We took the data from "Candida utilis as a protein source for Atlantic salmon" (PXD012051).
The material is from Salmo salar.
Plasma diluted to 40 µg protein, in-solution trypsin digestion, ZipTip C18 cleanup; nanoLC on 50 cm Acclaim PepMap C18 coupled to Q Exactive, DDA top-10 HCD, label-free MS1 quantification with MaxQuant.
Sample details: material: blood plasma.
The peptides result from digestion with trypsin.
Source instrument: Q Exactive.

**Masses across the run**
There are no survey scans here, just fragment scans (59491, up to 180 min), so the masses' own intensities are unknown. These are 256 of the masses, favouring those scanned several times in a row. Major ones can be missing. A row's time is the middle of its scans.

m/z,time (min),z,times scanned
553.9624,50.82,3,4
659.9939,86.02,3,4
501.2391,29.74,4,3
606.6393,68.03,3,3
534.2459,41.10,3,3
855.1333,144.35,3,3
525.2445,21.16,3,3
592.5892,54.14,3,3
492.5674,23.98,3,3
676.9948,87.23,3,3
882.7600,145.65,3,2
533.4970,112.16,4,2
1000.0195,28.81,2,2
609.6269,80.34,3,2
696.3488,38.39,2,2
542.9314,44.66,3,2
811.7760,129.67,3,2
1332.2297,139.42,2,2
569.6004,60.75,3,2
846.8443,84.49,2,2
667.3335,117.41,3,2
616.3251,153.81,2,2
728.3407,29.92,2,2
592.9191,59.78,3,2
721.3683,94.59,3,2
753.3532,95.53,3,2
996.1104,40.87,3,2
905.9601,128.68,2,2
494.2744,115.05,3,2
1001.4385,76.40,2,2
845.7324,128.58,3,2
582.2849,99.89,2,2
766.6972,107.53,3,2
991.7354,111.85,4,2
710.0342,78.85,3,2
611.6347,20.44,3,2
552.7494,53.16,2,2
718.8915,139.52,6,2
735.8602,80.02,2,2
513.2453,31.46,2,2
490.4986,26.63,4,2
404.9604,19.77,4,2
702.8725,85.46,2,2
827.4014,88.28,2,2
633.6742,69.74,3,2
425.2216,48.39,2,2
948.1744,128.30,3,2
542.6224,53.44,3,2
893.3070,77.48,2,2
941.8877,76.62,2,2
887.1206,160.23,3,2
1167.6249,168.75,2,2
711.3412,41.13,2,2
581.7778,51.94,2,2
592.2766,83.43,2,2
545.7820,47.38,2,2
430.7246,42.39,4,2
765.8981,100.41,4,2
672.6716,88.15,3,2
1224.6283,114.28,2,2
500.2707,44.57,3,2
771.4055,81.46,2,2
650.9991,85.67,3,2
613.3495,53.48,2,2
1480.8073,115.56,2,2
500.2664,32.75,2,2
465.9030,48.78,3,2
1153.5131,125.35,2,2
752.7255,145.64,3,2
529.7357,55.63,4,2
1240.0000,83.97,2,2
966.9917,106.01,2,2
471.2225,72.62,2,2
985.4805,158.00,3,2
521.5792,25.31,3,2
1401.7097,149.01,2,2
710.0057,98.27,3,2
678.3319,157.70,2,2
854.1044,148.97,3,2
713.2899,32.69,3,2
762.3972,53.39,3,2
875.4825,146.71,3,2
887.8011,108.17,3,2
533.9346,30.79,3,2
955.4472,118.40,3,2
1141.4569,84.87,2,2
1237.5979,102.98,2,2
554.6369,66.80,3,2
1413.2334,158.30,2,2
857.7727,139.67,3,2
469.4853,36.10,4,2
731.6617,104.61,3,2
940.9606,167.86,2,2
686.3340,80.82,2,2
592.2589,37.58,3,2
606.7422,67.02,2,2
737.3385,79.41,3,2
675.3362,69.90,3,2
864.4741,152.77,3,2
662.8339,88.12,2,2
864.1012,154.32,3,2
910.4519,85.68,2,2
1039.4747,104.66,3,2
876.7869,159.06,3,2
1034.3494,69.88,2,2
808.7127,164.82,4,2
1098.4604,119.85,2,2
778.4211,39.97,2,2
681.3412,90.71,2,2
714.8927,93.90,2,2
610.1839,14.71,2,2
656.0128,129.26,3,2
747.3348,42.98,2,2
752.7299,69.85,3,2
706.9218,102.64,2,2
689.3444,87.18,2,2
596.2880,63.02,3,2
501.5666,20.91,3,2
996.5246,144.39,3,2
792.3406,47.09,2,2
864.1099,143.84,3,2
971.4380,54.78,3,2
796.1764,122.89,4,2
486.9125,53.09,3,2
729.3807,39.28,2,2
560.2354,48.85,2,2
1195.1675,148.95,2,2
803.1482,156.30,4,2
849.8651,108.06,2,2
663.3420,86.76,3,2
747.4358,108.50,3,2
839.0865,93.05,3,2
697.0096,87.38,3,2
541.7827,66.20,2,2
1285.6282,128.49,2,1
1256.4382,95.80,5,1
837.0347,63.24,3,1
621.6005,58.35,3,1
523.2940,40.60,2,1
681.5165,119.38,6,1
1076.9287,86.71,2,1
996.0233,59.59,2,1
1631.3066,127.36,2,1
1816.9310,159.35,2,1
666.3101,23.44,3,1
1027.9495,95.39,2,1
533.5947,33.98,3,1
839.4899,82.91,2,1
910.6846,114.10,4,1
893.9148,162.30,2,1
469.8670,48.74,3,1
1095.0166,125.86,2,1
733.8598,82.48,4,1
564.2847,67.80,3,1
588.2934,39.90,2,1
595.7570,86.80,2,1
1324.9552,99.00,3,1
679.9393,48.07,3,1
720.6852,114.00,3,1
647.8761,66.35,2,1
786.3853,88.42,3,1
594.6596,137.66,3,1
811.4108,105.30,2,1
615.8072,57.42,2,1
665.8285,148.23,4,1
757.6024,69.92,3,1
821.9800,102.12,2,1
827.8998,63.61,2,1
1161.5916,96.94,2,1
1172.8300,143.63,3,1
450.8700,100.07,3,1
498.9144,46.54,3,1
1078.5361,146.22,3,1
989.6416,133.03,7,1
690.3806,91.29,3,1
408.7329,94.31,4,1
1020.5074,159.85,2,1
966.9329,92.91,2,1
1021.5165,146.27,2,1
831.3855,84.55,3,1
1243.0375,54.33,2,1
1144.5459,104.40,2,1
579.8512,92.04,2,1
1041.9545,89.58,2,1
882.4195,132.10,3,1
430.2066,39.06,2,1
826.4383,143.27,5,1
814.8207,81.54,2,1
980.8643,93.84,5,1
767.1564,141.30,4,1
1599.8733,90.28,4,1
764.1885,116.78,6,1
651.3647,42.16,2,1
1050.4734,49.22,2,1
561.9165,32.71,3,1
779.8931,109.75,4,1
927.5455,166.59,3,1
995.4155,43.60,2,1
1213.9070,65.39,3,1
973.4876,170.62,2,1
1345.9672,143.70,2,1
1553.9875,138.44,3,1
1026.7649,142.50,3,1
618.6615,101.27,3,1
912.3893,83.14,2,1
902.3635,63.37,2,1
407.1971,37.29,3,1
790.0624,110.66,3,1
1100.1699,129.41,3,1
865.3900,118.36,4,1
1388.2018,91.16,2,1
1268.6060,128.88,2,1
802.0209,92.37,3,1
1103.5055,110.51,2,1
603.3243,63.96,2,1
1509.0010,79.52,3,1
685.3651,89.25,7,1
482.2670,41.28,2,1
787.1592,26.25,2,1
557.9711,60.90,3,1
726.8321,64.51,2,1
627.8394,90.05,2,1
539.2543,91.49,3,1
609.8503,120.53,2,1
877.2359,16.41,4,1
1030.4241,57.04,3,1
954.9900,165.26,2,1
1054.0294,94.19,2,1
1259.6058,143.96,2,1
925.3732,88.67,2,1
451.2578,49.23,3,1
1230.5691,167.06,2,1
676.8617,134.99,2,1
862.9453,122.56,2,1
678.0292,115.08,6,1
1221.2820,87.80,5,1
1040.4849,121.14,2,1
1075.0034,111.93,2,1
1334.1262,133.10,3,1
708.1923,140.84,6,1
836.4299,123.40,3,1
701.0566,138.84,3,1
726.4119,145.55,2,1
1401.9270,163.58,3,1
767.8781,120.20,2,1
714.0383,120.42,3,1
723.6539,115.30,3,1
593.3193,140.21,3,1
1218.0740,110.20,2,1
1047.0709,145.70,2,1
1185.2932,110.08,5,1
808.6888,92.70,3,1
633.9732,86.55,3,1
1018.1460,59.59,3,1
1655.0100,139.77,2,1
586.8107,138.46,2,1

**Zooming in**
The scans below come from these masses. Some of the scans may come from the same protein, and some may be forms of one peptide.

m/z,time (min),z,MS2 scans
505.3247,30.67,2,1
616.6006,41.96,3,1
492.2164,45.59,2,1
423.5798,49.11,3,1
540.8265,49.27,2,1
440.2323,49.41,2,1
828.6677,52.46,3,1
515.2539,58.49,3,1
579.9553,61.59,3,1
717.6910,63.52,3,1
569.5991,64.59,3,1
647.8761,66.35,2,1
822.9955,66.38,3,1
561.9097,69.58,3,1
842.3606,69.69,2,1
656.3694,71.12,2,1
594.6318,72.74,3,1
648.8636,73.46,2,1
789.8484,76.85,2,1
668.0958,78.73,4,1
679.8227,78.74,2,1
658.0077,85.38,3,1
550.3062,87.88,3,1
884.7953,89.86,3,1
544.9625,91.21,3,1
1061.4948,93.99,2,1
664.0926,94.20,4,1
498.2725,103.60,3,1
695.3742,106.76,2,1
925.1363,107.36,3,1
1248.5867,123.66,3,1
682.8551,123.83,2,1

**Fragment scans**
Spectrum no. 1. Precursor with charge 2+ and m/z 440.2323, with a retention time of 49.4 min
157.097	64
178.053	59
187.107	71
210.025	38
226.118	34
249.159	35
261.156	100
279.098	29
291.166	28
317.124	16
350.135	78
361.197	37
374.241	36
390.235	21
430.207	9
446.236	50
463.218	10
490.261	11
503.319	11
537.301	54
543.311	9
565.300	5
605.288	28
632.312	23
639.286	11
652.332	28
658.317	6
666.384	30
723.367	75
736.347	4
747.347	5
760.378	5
Possible identities:
1) GVADYLNK (prob. 0.99)
Peak assignments: y2 261.156 | internal-ADY 350.135 | y6 723.367 | b2 157.097 | y4 537.301 | y3 374.241 | y5 652.332 | internal-ADYL 463.218

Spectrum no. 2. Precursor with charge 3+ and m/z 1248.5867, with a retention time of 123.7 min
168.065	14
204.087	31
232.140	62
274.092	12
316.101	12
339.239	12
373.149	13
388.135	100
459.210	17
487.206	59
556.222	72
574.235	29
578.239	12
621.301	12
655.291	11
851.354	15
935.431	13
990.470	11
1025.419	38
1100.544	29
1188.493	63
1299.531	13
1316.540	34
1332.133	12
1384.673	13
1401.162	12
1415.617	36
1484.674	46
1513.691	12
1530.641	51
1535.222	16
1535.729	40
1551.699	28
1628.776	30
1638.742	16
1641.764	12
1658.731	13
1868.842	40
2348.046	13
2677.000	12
Possible identities:
1) VDFNKDWIQYKEGFGYLSPDDTTEFWLGNEK as its M+2 isotope (prob. 0.50)
2) anything else (prob. 0.50)
Peak assignments: y13 1551.699 | y14 1638.742

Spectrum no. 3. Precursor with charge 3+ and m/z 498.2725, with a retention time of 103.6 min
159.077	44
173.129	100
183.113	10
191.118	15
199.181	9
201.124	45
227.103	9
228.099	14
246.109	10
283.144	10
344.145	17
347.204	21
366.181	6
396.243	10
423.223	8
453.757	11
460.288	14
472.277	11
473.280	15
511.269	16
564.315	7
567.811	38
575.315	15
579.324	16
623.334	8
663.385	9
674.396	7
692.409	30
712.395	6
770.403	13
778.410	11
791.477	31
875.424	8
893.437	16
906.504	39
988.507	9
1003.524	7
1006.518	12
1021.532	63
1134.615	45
Possible identities:
1) SASILDDVLRFEK (prob. 0.99)
Peak assignments: internal-SI-CO 173.129 | y8 1021.532 | y9 1134.615 | internal-SI 201.124 | b2 159.077 | y7 906.504 | y9++ 567.811 | y6 791.477 | y5 692.409 | internal-LDD 344.145 | y8++ 511.269 | y4 579.324 | b3-H2O 228.099 | y7++ 453.757 | b5 472.277 | b3 246.109 | y6++ 396.243 | internal-SI-H2O 183.113 | y3 423.223 | y8-H2O 1003.524 | y5-H2O 674.396

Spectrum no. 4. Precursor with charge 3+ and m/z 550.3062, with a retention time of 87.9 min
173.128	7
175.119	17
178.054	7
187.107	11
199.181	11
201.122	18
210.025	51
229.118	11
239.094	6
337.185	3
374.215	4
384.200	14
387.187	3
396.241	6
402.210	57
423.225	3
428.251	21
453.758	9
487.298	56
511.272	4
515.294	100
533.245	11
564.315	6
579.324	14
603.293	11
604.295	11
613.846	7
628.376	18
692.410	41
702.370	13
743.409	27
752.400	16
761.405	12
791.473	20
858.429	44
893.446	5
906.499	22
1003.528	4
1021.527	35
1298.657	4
Compared with scan 3, the neutral mass is about 156.10 Da heavier. Recurring here: that scan's y4, y5, y6, y6++, y7, y7++, y8 and y8++. Shifted by that mass: that scan's b3 to 402.210 (b4 here), b5 to 628.376 (b6 here).
Possible identities:
1) RSASILDDVLRFEK (prob. 0.99)
Peak assignments: b5 515.294 | b4 402.210 | a5 487.298 | b8 858.429 | y5 692.410 | y8 1021.527 | b7 743.409 | y7 906.499 | y6 791.473 | internal-SI 201.122 | b6 628.376 | y4 579.324 | b4-H2O 384.200 | internal-LD 229.118 | y7++ 453.758 | internal-SI-CO 173.128 | b11++ 613.846 | y6++ 396.241 | y8++ 511.272 | y8-H2O 1003.528 | a4 374.215 | y3 423.225

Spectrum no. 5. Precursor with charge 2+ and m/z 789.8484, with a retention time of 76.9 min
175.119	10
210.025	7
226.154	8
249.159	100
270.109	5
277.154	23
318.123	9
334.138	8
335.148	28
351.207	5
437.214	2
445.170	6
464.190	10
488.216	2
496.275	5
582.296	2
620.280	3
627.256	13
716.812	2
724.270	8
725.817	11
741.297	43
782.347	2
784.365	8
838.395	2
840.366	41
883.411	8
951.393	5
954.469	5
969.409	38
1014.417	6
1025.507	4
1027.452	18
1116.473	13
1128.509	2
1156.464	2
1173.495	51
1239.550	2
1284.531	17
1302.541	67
Possible identities:
1) YIEGFEVNYEC(+57.02)R (prob. 0.99)
Peak assignments: a2 249.159 | y10 1302.541 | y9 1173.495 | y5 741.297 | y6 840.366 | y7 969.409 | y2 335.148 | b2 277.154 | y10-H2O 1284.531 | y4 627.256 | y8 1116.473 | y3 464.190 | y1 175.119 | y2-NH3 318.123 | internal-EGF 334.138 | y5-NH3 724.270 | y7-H2O 951.393 | y9-NH3 1156.464 | b7 838.395

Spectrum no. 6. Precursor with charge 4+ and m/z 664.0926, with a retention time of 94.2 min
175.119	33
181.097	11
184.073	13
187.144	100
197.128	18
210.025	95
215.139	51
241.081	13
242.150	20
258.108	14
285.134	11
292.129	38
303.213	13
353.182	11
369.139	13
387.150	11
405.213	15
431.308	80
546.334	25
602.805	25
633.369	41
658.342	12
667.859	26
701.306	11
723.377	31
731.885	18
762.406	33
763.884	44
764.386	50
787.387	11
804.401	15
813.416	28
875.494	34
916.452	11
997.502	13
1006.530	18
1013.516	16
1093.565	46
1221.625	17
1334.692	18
Possible identities:
1) TIVSQEEQIYQLQSMLESN(+0.98)KKR (prob. 0.95)
Peak assignments: a2 187.144 | y3 431.308 | b2 215.139 | y9 1093.565 | y5 633.369 | internal-YQ 292.129 | y7 875.494 | y6 762.406 | y1 175.119 | y12-NH3++ 723.377 | y13++ 813.416 | y11++ 667.859 | y4 546.334 | y10-NH3++ 602.805 | internal-QI 242.150 | b2-H2O 197.128 | y11 1334.692 | y8 1006.530 | y12++ 731.885 | y10 1221.625 | internal-QIY 405.213 | y13-H2O++ 804.401 | internal-QE 258.108 | internal-QEE-H2O 369.139 | y2 303.213 | b6 658.342 | b7 787.387 | internal-QEE 387.150

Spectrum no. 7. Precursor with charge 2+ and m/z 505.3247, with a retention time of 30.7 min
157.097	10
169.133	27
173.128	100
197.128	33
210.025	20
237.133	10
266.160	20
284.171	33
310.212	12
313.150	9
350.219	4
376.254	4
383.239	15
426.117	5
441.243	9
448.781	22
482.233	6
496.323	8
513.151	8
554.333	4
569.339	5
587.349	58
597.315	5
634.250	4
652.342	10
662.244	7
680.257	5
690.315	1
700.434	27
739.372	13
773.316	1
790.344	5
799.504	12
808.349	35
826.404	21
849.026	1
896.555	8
Possible identities:
1) IPVIPNTKK (prob. 0.99)
Peak assignments: y5 587.349 | y6 700.434 | y8++ 448.781 | y7 799.504 | b3 310.212 | internal-PNTK 441.243 | internal-PNT 313.150 | y8 896.555 | y5-H2O 569.339 | y3 376.254
Likely interfering peptide: SPSSGLSGYR (2+), giving y4 482.233 | y6 652.342 | y7 739.372 | y8 826.404

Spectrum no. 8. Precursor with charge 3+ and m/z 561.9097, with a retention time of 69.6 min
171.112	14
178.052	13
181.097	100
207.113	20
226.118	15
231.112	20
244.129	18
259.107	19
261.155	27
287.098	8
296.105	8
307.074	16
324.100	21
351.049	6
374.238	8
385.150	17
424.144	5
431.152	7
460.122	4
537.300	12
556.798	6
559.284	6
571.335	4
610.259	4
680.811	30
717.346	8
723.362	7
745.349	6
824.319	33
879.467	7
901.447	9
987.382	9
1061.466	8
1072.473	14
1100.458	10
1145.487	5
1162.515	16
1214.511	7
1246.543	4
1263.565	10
Against scan 1, the neutral mass is about 804.26 Da heavier. Recurring here: scan 1's y2, y3 and y4.
Possible identities:
1) YC(+57.02)PTTC(+57.02)GVADYLNK, carrying a sodium ion in place of a proton (+21.982 Da) at an undetermined site (prob. 0.90)
Peak assignments: y12++ 680.811 | y2 261.155 | b2 324.100 | y2-NH3 244.129 | y10 1162.515 | y4 537.300 | y11 1263.565 | a2 296.105 | y9 1061.466 | y3 374.238 | y6 745.349 | y10-NH3 1145.487 | y11-NH3 1246.543

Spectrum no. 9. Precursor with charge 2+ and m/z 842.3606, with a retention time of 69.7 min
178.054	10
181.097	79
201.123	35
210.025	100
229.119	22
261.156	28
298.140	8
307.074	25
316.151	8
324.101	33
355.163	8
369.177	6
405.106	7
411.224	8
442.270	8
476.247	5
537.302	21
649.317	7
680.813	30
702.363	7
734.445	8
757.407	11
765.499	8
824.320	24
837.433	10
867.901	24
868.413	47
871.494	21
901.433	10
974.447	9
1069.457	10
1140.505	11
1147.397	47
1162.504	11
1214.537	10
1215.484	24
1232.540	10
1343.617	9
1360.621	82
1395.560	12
Possible identities:
1) YC(+57.02)PTTC(+57.02)GVADYLNK and a sodium ion in place of a proton (+21.982 Da), position not fixed by the fragments (prob. 0.40)
2) anything else (prob. 0.60)
Peak assignments: y12 1360.621 | b10 1147.397 | b2 324.101 | y12++ 680.813 | y2 261.156 | y4 537.302 | y10 1162.504 | y8 901.433 | y12-NH3 1343.617

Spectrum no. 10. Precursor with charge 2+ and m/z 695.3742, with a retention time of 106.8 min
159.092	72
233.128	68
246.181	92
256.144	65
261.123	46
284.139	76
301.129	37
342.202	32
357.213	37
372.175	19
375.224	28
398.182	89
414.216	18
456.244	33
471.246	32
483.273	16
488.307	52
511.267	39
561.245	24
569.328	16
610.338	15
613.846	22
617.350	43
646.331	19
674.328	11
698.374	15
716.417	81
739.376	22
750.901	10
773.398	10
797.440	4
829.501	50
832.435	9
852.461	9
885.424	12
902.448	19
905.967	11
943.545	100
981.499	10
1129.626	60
Possible identities:
1) YPWNIVEIEVK (prob. 0.99)
Peak assignments: y8 943.545 | y2 246.181 | internal-PWN 398.182 | y6 716.417 | internal-PW 284.139 | Imm-W 159.092 | a2 233.128 | internal-PW-CO 256.144 | y9 1129.626 | y4 488.307 | y7 829.501 | b2 261.123 | y5 617.350 | internal-PWNI 511.267 | internal-WN 301.129 | y3-H2O 357.213 | internal-NIVE 456.244 | internal-IVE 342.202 | internal-VEIE 471.246 | y3 375.224 | b4 561.245 | y10++ 613.846 | internal-PWNIVE 739.376 | a5 646.331 | internal-EIE 372.175 | b7 902.448 | internal-WNI 414.216 | internal-PWNIV 610.338 | b5 674.328 | b6 773.398

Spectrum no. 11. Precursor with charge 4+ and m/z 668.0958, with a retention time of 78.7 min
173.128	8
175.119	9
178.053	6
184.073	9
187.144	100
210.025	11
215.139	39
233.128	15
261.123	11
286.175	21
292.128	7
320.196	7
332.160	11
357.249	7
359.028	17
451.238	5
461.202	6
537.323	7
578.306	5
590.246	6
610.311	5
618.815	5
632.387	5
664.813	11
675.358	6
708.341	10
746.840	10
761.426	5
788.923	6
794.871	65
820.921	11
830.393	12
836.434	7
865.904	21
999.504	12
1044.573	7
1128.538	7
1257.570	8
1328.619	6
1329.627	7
Possible identities:
1) TIVSQEEQIYQLQSM(+15.99)LESNKKR as its M+1 isotope (prob. 0.90)
Peak assignments: a2 187.144 | b2 215.139 | y13++ 820.921 | y1 175.119 | y9-CH4SO 1044.573 | y13-CH4SO++ 788.923 | y11++ 675.358 | y10-NH3++ 610.311 | y10++ 618.815 | y6 761.426 | y5 632.387

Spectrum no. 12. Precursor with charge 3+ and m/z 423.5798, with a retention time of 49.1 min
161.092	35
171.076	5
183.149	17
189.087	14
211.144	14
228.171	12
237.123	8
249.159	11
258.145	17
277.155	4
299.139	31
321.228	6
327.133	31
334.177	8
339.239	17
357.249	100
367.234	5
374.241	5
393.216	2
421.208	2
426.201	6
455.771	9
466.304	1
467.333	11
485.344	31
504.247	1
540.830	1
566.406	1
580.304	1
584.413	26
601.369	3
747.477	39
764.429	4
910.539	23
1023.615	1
Possible identities:
1) TSGLYYVKPLK (prob. 0.99)
Peak assignments: y3 357.249 | y6 747.477 | a2 161.092 | internal-YY 327.133 | y4 485.344 | internal-YY-CO 299.139 | y5 584.413 | y7 910.539 | internal-SGL 258.145 | internal-PL-CO 183.149 | y3-H2O 339.239 | b2 189.087 | internal-PL 211.144 | internal-VK 228.171 | internal-LY-CO 249.159 | y4-H2O 467.333 | y7++ 455.771 | internal-GLY 334.177 | internal-YYV 426.201 | y6++ 374.241 | b2-H2O 171.076 | internal-LY 277.155 | internal-SGLY 421.208 | b5-H2O 504.247 | y8 1023.615 | y9++ 540.830

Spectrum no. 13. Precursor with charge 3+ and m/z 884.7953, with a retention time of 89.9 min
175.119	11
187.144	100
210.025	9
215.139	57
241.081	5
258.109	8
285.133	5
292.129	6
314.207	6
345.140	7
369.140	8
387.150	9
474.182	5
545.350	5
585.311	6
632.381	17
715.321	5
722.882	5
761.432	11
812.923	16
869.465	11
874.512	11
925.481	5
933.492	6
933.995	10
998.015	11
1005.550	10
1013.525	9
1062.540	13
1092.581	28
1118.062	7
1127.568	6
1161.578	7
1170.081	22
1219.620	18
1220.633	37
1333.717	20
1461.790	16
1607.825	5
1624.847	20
Compared with scan 6, the neutral mass is about 0.98 Da lighter. Recurring here: that scan's b2 and y1. Moved by the same mass: that scan's y4 to 545.350, y5 to 632.381, y6 to 761.432, y7 to 874.512, y8 to 1005.550.
Possible identities:
1) TIVSQEEQIYQLQSMLESNKKR (prob. 0.99)
Peak assignments: a2 187.144 | b2 215.139 | y10 1220.633 | y9 1092.581 | y19++ 1170.081 | y11 1333.717 | y13 1624.847 | y20++ 1219.620 | y5 632.381 | y13++ 812.923 | y12 1461.790 | y17++ 1062.540 | y14++ 869.465 | y1 175.119 | y7 874.512 | y16++ 998.015 | y6 761.432 | y8 1005.550 | y15++ iso1 933.995 | internal-QEE 387.150 | internal-QEE-H2O 369.140 | internal-QE 258.109 | y19-NH3++ 1161.578 | internal-SQE 345.140 | y18-NH3++ 1118.062 | internal-YQ 292.129 | b3 314.207 | y15++ 933.492 | y13-NH3 1607.825 | y4 545.350 | y12-NH3++ 722.882 | internal-SQEE 474.182

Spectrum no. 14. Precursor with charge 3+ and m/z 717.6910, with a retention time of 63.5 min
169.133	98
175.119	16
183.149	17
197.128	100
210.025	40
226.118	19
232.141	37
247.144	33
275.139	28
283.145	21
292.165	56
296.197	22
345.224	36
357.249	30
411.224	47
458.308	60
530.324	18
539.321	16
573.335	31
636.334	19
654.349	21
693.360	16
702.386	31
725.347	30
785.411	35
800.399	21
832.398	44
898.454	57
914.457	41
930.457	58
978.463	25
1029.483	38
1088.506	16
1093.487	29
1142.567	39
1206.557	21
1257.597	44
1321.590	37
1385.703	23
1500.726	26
Possible identities:
1) YKPVVDKDLDEM(+15.99)EDILGR (prob. 0.99)
Peak assignments: y4 458.308 | y16++ 930.457 | y16-CH4SO++ 898.454 | b2 292.165 | internal-PVVD 411.224 | y14++ 832.398 | y11-CH4SO 1257.597 | y8-CH4SO 914.457 | y10-CH4SO 1142.567 | y9-CH4SO 1029.483 | y11 1321.590 | y2 232.141 | y3 345.224 | y7-CH4SO 785.411 | b6 702.386 | y5 573.335 | b12++ 725.347 | y9 1093.487 | b2-NH3 275.139 | y13-CH4SO 1500.726 | y8 978.463 | b12-CH4SO 1385.703 | internal-PVV 296.197 | y14-CH4SO++ 800.399 | y10 1206.557 | internal-PVVDKD 654.349 | internal-PVVDK 539.321 | y1 175.119

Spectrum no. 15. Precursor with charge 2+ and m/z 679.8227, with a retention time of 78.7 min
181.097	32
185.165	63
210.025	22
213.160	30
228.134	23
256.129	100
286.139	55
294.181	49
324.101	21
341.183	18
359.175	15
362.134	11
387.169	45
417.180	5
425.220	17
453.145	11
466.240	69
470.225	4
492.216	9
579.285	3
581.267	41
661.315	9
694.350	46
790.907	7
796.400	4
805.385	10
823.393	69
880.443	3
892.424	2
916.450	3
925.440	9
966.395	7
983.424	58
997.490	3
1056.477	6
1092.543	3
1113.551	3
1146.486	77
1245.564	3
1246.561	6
Possible identities:
1) LVYC(+57.02)EIDSFGR (prob. 0.99)
Peak assignments: y9 1146.486 | y7 823.393 | y4 466.240 | a2 185.165 | y8 983.424 | y6 694.350 | y5 581.267 | b2 213.160 | internal-YC(+57.02) 324.101 | internal-YC(+57.02)E 453.145 | y7-H2O 805.385 | y8++ 492.216 | y8-NH3 966.395 | y10 1245.564

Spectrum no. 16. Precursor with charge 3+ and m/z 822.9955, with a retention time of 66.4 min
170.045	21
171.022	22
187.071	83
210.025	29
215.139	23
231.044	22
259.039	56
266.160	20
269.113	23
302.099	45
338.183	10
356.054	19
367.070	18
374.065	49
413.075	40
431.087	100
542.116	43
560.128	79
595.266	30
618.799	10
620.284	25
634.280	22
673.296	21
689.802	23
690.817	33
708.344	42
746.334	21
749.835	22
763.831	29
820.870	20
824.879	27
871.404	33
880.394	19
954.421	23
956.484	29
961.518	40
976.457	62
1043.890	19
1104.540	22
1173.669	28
Possible identities:
1) C(+39.99)DDGEMQYEDHKPIC(+57.02)SHLYS (prob. 0.40)
2) anything else (prob. 0.60)
Peak assignments: b4 431.087 | internal-GE 187.071 | b5 560.128 | y8 976.457 | b2 259.039 | b3 374.065 | internal-DGE 302.099 | b5-H2O 542.116 | b4-H2O 413.075 | internal-PIC(+57.02)SH 595.266 | y13++ 824.879 | y2 269.113 | y15++ 954.421 | a2 231.044 | internal-HK 266.160 | y14-NH3++ 880.394 | b3-H2O 356.054 | internal-SHL 338.183

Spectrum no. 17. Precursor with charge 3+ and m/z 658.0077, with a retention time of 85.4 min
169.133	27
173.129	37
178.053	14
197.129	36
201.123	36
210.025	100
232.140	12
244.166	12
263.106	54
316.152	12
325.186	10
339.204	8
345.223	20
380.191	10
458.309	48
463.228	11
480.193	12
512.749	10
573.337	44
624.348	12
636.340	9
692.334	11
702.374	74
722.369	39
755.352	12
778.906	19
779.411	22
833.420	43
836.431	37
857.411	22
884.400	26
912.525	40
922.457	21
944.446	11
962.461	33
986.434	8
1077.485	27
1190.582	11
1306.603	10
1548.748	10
Compared with scan 14, the neutral mass is about 179.05 Da lighter. Shared peaks include that scan's y2, y3, y4 and y5.
Possible identities:
1) KPVVDKDLDEMEDILGR (prob. 0.99)
Peak assignments: y6 702.374 | y4 458.309 | y5 573.337 | y7 833.420 | y8 962.461 | y9 1077.485 | y16++ 922.457 | y3 345.223 | y2 232.140 | y10 1190.582 | y8-H2O 944.446

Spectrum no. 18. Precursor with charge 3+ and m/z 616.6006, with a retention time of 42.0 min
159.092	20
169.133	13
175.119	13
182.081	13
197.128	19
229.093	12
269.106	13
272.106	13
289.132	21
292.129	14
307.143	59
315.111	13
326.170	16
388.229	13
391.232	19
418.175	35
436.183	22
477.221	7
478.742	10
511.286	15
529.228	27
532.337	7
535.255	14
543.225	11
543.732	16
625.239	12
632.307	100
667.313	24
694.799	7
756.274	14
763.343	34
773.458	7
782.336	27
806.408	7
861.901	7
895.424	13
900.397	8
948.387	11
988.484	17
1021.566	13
Possible identities:
1) ATC(+57.02)KN(+0.98)GEWHMPVEC(+57.02)K (prob. 0.90)
Peak assignments: y5 632.307 | y2 307.143 | y3-H2O 418.175 | y6 763.343 | y3 436.183 | y2-H2O 289.132 | Imm-W 159.092 | internal-PV 197.128 | internal-PVE 326.170 | y4 535.255 | internal-PV-CO 169.133 | internal-HM 269.106 | b3-H2O 315.111 | b8 948.387 | b9++ 543.225 | y7 900.397

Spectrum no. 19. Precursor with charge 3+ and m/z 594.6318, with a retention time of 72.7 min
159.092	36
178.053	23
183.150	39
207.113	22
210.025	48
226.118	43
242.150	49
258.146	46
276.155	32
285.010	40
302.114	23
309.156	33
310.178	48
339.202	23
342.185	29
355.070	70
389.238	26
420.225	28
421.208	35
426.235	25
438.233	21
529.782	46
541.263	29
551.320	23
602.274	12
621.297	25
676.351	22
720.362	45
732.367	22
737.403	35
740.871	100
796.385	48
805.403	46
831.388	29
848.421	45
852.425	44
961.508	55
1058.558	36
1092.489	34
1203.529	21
Possible identities:
1) (+26.02)-DGKVDFNKDWIQYK (prob. 0.80)
2) anything else (prob. 0.20)
Peak assignments: y2 310.178 | y6 852.425 | Imm-W 159.092 | y3-NH3 421.208 | y5 737.403 | b3-H2O 309.156 | b5 541.263 | y3-H2O 420.225 | b4 426.235 | y4 551.320 | y3 438.233

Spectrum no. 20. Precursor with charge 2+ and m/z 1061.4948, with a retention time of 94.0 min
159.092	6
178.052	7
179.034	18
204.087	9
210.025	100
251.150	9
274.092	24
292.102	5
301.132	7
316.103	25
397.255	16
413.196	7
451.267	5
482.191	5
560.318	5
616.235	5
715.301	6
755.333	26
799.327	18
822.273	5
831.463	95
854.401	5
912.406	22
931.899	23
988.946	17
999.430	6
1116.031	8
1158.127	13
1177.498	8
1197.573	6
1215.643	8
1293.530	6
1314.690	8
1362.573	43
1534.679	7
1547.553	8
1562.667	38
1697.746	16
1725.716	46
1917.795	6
Possible identities:
1) C(+39.99)LRPC(+57.02)EISTFDAEYHLK (prob. 0.70)
2) anything else (prob. 0.30)
Peak assignments: b14 1725.716 | b11 1362.573 | b13 1562.667 | b15++ 931.899 | b7 912.406 | b6 799.327 | y3 397.255 | b3 413.196 | b8 999.430 | y4 560.318

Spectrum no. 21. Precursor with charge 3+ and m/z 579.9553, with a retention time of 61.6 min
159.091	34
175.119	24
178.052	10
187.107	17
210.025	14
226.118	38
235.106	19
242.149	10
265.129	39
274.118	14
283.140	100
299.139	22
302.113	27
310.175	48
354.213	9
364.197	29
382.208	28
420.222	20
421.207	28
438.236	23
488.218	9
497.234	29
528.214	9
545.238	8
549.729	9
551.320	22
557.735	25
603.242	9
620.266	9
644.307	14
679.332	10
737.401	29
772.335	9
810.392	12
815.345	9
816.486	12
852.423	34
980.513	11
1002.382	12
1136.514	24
Possible identities:
1) D(-18.01)GKVDFNKDWIQYK (prob. 0.85)
2) anything else (prob. 0.15)
Peak assignments: b3 283.140 | y2 310.175 | b3-H2O 265.129 | y6 852.423 | Imm-W 159.091 | b4-H2O 364.197 | b5 497.234 | y5 737.401 | y3-NH3 421.207 | b4 382.208 | internal-DW 302.113 | y3 438.236 | y4 551.320 | y3-H2O 420.222 | internal-DW-CO 274.118 | b6 644.307 | y7 980.513 | internal-IQ 242.149 | a4 354.213

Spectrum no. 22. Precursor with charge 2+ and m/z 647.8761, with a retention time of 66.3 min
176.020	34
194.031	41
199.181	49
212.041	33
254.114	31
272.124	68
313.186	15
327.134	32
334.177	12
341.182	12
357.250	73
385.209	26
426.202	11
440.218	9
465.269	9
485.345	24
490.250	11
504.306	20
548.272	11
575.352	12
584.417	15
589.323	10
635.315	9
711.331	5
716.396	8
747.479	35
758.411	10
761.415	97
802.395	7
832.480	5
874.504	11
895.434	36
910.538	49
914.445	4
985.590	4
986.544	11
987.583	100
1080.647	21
Relative to scan 12, this peptide measures about 26.02 Da heavier. Recurring here: scan 12's y3, y4, y5, y6 and y7.
Possible identities:
1) (+26.02)-TSGLYYVKPLK (prob. 0.85)
2) anything else (prob. 0.15)
Peak assignments: y3 357.250 | b3 272.124 | y7 910.538 | y6 747.479 | b3-H2O 254.114 | b4 385.209 | y4 485.345 | y9 1080.647 | y5 584.417 | internal-GLY 334.177 | b5 548.272 | internal-YYV 426.202 | internal-LYY 440.218 | b6 711.331

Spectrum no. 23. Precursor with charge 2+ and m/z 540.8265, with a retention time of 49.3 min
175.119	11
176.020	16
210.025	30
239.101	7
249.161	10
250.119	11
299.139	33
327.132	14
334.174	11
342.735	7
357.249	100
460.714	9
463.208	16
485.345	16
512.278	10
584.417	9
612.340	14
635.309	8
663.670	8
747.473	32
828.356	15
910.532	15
Compared with scan 12, the neutral mass is about 188.08 Da lighter. Shared peaks include scan 12's y3, y4, y5, y6 and y7.
Possible identities:
1) GLYYVKPLK (prob. 0.99)
Peak assignments: y3 357.249 | internal-YY-CO 299.139 | y6 747.473 | y4 485.345 | y7 910.532 | internal-YY 327.132 | b3 334.174 | y5 584.417

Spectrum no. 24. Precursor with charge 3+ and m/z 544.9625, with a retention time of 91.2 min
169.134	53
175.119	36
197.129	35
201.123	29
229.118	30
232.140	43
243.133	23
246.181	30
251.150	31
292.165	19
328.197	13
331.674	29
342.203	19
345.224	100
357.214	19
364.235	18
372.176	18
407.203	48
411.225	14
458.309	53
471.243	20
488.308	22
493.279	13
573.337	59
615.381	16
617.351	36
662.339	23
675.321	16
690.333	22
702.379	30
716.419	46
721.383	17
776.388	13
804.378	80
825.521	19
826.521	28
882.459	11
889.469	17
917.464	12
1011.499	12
Compared with scan 10, the neutral mass is about 243.13 Da heavier. Shared peaks include scan 10's y2, y4, y5 and y6. Shifted by that mass: scan 10's b4 to 804.378 (b6 here), b5 to 917.464 (b7 here).
Possible identities:
1) SRYPWNIVEIEVK (prob. 0.99)
Peak assignments: b6 804.378 | b3 407.203 | y6 716.419 | y5 617.351 | y2 246.181 | a5 662.339 | y4 488.308 | b5 690.333 | internal-VEIE 471.243 | y3-H2O 357.214 | internal-IVE 342.203 | internal-EIE 372.176 | a7 889.469 | a6 776.388 | b7 917.464

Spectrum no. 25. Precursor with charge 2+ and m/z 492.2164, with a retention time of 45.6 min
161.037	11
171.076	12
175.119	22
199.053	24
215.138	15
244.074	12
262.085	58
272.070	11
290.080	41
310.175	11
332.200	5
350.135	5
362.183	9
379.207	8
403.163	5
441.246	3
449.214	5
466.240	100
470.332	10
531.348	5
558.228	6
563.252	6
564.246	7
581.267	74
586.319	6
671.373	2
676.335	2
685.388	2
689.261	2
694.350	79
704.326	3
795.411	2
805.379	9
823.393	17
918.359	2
Against scan 15, this peptide measures about 375.21 Da lighter. Shared peaks include that scan's y4, y5, y6 and y7.
Possible identities:
1) C(+57.02)EIDSFGR (prob. 0.99)
Peak assignments: y4 466.240 | y6 694.350 | y5 581.267 | a2 262.085 | b2 290.080 | y1 175.119 | y7 823.393 | b2-H2O 272.070 | y7-H2O 805.379 | y3-NH3 362.183 | y3 379.207 | y5-NH3 564.246 | y5-H2O 563.252 | y4-NH3 449.214 | internal-DSF 350.135 | b3 403.163 | y6-H2O 676.335

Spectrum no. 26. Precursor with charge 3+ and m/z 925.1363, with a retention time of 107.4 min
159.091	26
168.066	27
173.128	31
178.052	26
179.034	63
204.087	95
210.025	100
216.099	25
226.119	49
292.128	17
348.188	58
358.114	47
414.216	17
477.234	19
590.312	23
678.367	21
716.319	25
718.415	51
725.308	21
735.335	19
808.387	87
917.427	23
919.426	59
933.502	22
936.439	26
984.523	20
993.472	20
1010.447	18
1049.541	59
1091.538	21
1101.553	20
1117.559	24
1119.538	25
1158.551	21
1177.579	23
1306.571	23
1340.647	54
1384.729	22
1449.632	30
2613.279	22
Possible identities:
1) FEKTIVSQEEQIYQLQSMLESNK as its M+1 isotope (prob. 0.90)
Peak assignments: y7 808.387 | y9 1049.541 | y8-NH3 919.426 | y3 348.188 | y11 1340.647 | b6 718.415 | y8 936.439 | y10 1177.579 | y5 590.312 | b8 933.502 | y4 477.234

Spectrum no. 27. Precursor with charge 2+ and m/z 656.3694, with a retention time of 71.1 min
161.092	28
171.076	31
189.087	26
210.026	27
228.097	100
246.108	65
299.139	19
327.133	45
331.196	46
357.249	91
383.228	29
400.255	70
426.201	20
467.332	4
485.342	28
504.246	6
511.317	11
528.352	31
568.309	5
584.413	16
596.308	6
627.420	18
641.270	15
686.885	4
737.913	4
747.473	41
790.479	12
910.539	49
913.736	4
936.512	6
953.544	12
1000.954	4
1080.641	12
Compared with scan 12, this peptide measures about 43.01 Da heavier. Shared peaks include scan 12's b2 and y3. Shifted by that mass: that scan's y4 to 528.352, y5 to 627.420, y6 to 790.479, y7 to 953.544.
Possible identities:
1) TSGLYYVK(+43.01)PLK (prob. 0.80)
2) TSGLYYVKPLK(+43.01) (prob. 0.10)
The fragments leave the site open.
Peak assignments (first sequence): b3-H2O 228.097 | y3 357.249 | b3 246.108 | internal-YY 327.133 | y4 528.352 | b2-H2O 171.076 | a2 161.092 | b2 189.087 | internal-YYV 426.201 | internal-YY-CO 299.139 | y5 627.420 | y6 790.479 | y7 953.544 | b5-H2O 504.246 | y7-NH3 936.512

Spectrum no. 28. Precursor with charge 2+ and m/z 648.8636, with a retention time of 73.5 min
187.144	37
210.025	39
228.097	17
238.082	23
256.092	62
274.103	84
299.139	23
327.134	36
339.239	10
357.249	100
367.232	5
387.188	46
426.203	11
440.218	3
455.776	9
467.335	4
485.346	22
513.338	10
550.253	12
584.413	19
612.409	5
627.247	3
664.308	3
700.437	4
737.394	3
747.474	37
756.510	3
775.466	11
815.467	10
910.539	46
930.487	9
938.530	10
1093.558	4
Relative to scan 12, the neutral mass is about 28.00 Da heavier. Recurring here: scan 12's y3, y4, y5, y6, y7 and y7++.
Possible identities:
1) (+27.99)-TSGLYYVKPLK (prob. 0.90)
Peak assignments: y3 357.249 | b3 274.103 | b3-H2O 256.092 | b4 387.188 | y7 910.539 | y6 747.474 | internal-YY 327.134 | internal-YY-CO 299.139 | y4 485.346 | y5 584.413 | b5 550.253 | internal-YYV 426.203 | y3-H2O 339.239 | y7++ 455.776 | y4-H2O 467.335 | internal-LYY 440.218

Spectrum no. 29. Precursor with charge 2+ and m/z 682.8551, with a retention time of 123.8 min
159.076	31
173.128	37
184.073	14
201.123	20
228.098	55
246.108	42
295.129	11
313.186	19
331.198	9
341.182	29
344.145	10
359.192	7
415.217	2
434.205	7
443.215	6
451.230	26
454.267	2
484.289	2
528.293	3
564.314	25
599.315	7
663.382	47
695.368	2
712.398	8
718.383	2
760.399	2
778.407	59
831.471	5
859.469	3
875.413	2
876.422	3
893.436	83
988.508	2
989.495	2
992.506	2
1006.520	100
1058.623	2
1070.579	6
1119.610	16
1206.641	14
Relative to scan 3, the neutral mass is about 128.10 Da lighter. Shared peaks include that scan's b2 and b3. Shifted by that mass: scan 3's y3 to 295.129 (y2 here), y4 to 451.230 (y3 here), y5 to 564.314 (y4 here), y6 to 663.382 (y5 here), y7 to 778.407 (y6 here).
Possible identities:
1) SASILDDVLRFE (prob. 0.99)
Peak assignments: y8 1006.520 | y7 893.436 | y6 778.407 | b3-H2O 228.098 | y5 663.382 | b3 246.108 | internal-SI-CO 173.128 | b2 159.076 | b4-H2O 341.182 | y3 451.230 | y4 564.314 | internal-SI 201.123 | y9 1119.610 | y10 1206.641 | y2 295.129 | internal-LDD 344.145 | a4 331.198 | b4 359.192 | y3-NH3 434.205 | b10 1070.579 | internal-LDDV 443.215 | internal-DVLR 484.289 | y8-NH3 989.495 | y8-H2O 988.508 | b5-H2O 454.267 | y6-H2O 760.399

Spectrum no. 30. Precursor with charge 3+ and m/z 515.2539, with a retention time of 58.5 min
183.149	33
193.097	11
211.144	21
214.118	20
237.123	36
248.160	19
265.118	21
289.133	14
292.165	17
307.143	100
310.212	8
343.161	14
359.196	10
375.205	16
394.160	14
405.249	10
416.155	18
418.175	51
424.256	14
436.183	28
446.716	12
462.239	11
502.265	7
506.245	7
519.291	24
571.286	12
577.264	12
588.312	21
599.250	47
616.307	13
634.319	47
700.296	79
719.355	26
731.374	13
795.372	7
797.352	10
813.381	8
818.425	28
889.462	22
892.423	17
Possible identities:
1) YKINDPLTYEC(+57.02)K (prob. 0.99)
Peak assignments: y2 307.143 | y5 700.296 | y3-H2O 418.175 | y4 599.250 | b5 634.319 | internal-TY-CO 237.123 | internal-PL-CO 183.149 | y3 436.183 | b4 519.291 | internal-TY 265.118 | internal-PL 211.144 | y7-H2O 892.423 | b2 292.165 | internal-TYE 394.160 | y2-H2O 289.133 | internal-IND 343.161 | b5-H2O 616.307 | b6 731.374 | y7-H2O++ 446.716 | b3 405.249 | y6 813.381 | y6-H2O 795.372 | b4-NH3 502.265

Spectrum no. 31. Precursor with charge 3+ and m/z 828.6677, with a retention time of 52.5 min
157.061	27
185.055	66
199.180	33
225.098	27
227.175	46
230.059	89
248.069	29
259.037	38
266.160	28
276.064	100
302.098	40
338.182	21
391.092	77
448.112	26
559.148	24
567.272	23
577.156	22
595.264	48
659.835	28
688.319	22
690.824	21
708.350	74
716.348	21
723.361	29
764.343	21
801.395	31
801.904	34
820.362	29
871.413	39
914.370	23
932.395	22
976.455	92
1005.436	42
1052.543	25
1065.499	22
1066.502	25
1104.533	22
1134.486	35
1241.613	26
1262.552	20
Possible identities:
1) C(+57.02)DDGEMQYEDHKPIC(+57.02)SHLYS (prob. 0.90)
Peak assignments: b2 276.064 | y8 976.455 | b3 391.092 | internal-PIC(+57.02)SHL 708.350 | internal-PIC(+57.02)SH 595.264 | internal-DGE 302.098 | a2 248.069 | b4 448.112 | y10 1241.613 | b5-H2O 559.148 | b5 577.156 | internal-SHL 338.182

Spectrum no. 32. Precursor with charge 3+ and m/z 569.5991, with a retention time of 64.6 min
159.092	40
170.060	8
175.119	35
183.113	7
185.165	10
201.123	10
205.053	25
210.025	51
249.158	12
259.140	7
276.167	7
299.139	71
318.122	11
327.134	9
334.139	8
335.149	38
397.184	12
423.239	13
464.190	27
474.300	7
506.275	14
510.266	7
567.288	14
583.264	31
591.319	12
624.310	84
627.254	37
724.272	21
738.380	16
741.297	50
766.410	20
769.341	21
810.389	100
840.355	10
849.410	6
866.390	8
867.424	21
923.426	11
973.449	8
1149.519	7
Compared with scan 5, this peptide measures about 128.09 Da heavier. Recurring here: scan 5's y1, y2, y3, y4 and y5.
Possible identities:
1) KYIEGFEVNYEC(+57.02)R (prob. 0.99)
Peak assignments: y5 741.297 | y2 335.149 | y4 627.254 | y1 175.119 | y3 464.190 | y5-NH3 724.272 | b7 867.424 | b6 738.380 | b5 591.319 | y2-NH3 318.122 | internal-EGF 334.139 | b4-NH3++ 259.140 | b7-H2O 849.410

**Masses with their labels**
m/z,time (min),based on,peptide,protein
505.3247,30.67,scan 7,IPVIPNTKK,Complement factor H (A0ABM3CBC1)
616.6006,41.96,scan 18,ATC(+57.02)KN(+0.98)GEWHMPVEC(+57.02)K,Complement factor H (A0ABM3CBC1)
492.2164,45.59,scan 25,C(+57.02)EIDSFGR,fgg
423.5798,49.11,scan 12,TSGLYYVKPLK,fgg
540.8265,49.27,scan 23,GLYYVKPLK,fgg
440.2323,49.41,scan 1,GVADYLNK,fgg
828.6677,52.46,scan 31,C(+57.02)DDGEMQYEDHKPIC(+57.02)SHLYS,Complement factor H (A0ABM3CBC1)
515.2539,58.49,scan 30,YKINDPLTYEC(+57.02)K,Complement factor H (A0ABM3CBC1)
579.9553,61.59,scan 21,D(-18.01)GKVDFNKDWIQYK,fgg
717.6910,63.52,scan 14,YKPVVDKDLDEM(+15.99)EDILGR,fgg
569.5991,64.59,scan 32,KYIEGFEVNYEC(+57.02)R,Complement factor H (A0ABM3CBC1)
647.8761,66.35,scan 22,(+26.02)-TSGLYYVKPLK,fgg
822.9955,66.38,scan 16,C(+39.99)DDGEMQYEDHKPIC(+57.02)SHLYS (only a guess),"Complement factor H (A0ABM3CBC1), if the peptide is right"
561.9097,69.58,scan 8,YC(+57.02)PTTC(+57.02)GVADYLNK with a sodium ion in place of a proton (+21.982 Da); the site is not settled,fgg
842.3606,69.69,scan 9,"YC(+57.02)PTTC(+57.02)GVADYLNK, carrying a sodium ion in place of a proton (+21.982 Da) at an undetermined site (only a guess)","fgg, if the peptide is right"
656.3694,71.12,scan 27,TSGLYYVK(+43.01)PLK (site uncertain),fgg
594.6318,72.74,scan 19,(+26.02)-DGKVDFNKDWIQYK (uncertain),"fgg, if the peptide is right"
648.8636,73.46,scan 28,(+27.99)-TSGLYYVKPLK,fgg
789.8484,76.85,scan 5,YIEGFEVNYEC(+57.02)R,Complement factor H (A0ABM3CBC1)
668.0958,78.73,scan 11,TIVSQEEQIYQLQSM(+15.99)LESNKKR as its M+1 isotope,fgg
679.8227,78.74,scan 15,LVYC(+57.02)EIDSFGR,fgg
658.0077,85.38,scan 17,KPVVDKDLDEMEDILGR,fgg
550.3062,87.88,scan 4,RSASILDDVLRFEK,fgg
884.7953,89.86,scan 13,TIVSQEEQIYQLQSMLESNKKR,fgg
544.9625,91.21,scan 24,SRYPWNIVEIEVK,Complement factor H (A0ABM3CBC1)
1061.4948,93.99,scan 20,C(+39.99)LRPC(+57.02)EISTFDAEYHLK (uncertain),"Complement factor H (A0ABM3CBC1), if the peptide is right"
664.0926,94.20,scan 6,TIVSQEEQIYQLQSMLESN(+0.98)KKR,fgg
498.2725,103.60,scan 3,SASILDDVLRFEK,fgg
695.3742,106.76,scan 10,YPWNIVEIEVK,Complement factor H (A0ABM3CBC1)
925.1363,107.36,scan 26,FEKTIVSQEEQIYQLQSMLESNK as its M+1 isotope,fgg
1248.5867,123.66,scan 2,VDFNKDWIQYKEGFGYLSPDDTTEFWLGNEK as its M+2 isotope (only a guess),"fgg, if the peptide is right"
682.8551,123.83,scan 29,SASILDDVLRFE,fgg

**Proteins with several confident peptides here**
- Scans 1, 3, 4, 6, 8, 11, 12, 13, 14, 15, 17, 21, 22, 23, 25, 26, 27, 28 and 29: 14 peptides of Fibrinogen gamma chain (fgg, A0A1S3RF10). These scans cover residues 40-71, 104-139, 182-192, 198-208 and 218-231 of its 429 residues. Scans 2, 9 and 19 may belong here too.
- Scans 5, 7, 10, 18, 24, 30, 31 and 32: 8 peptides of Complement factor H (LOC106595673, A0ABM3CBC1). These scans cover residues 412-423, 523-531, 598-610, 680-694 and 793-825 of its 825 residues. Scans 16 and 20 may belong here too.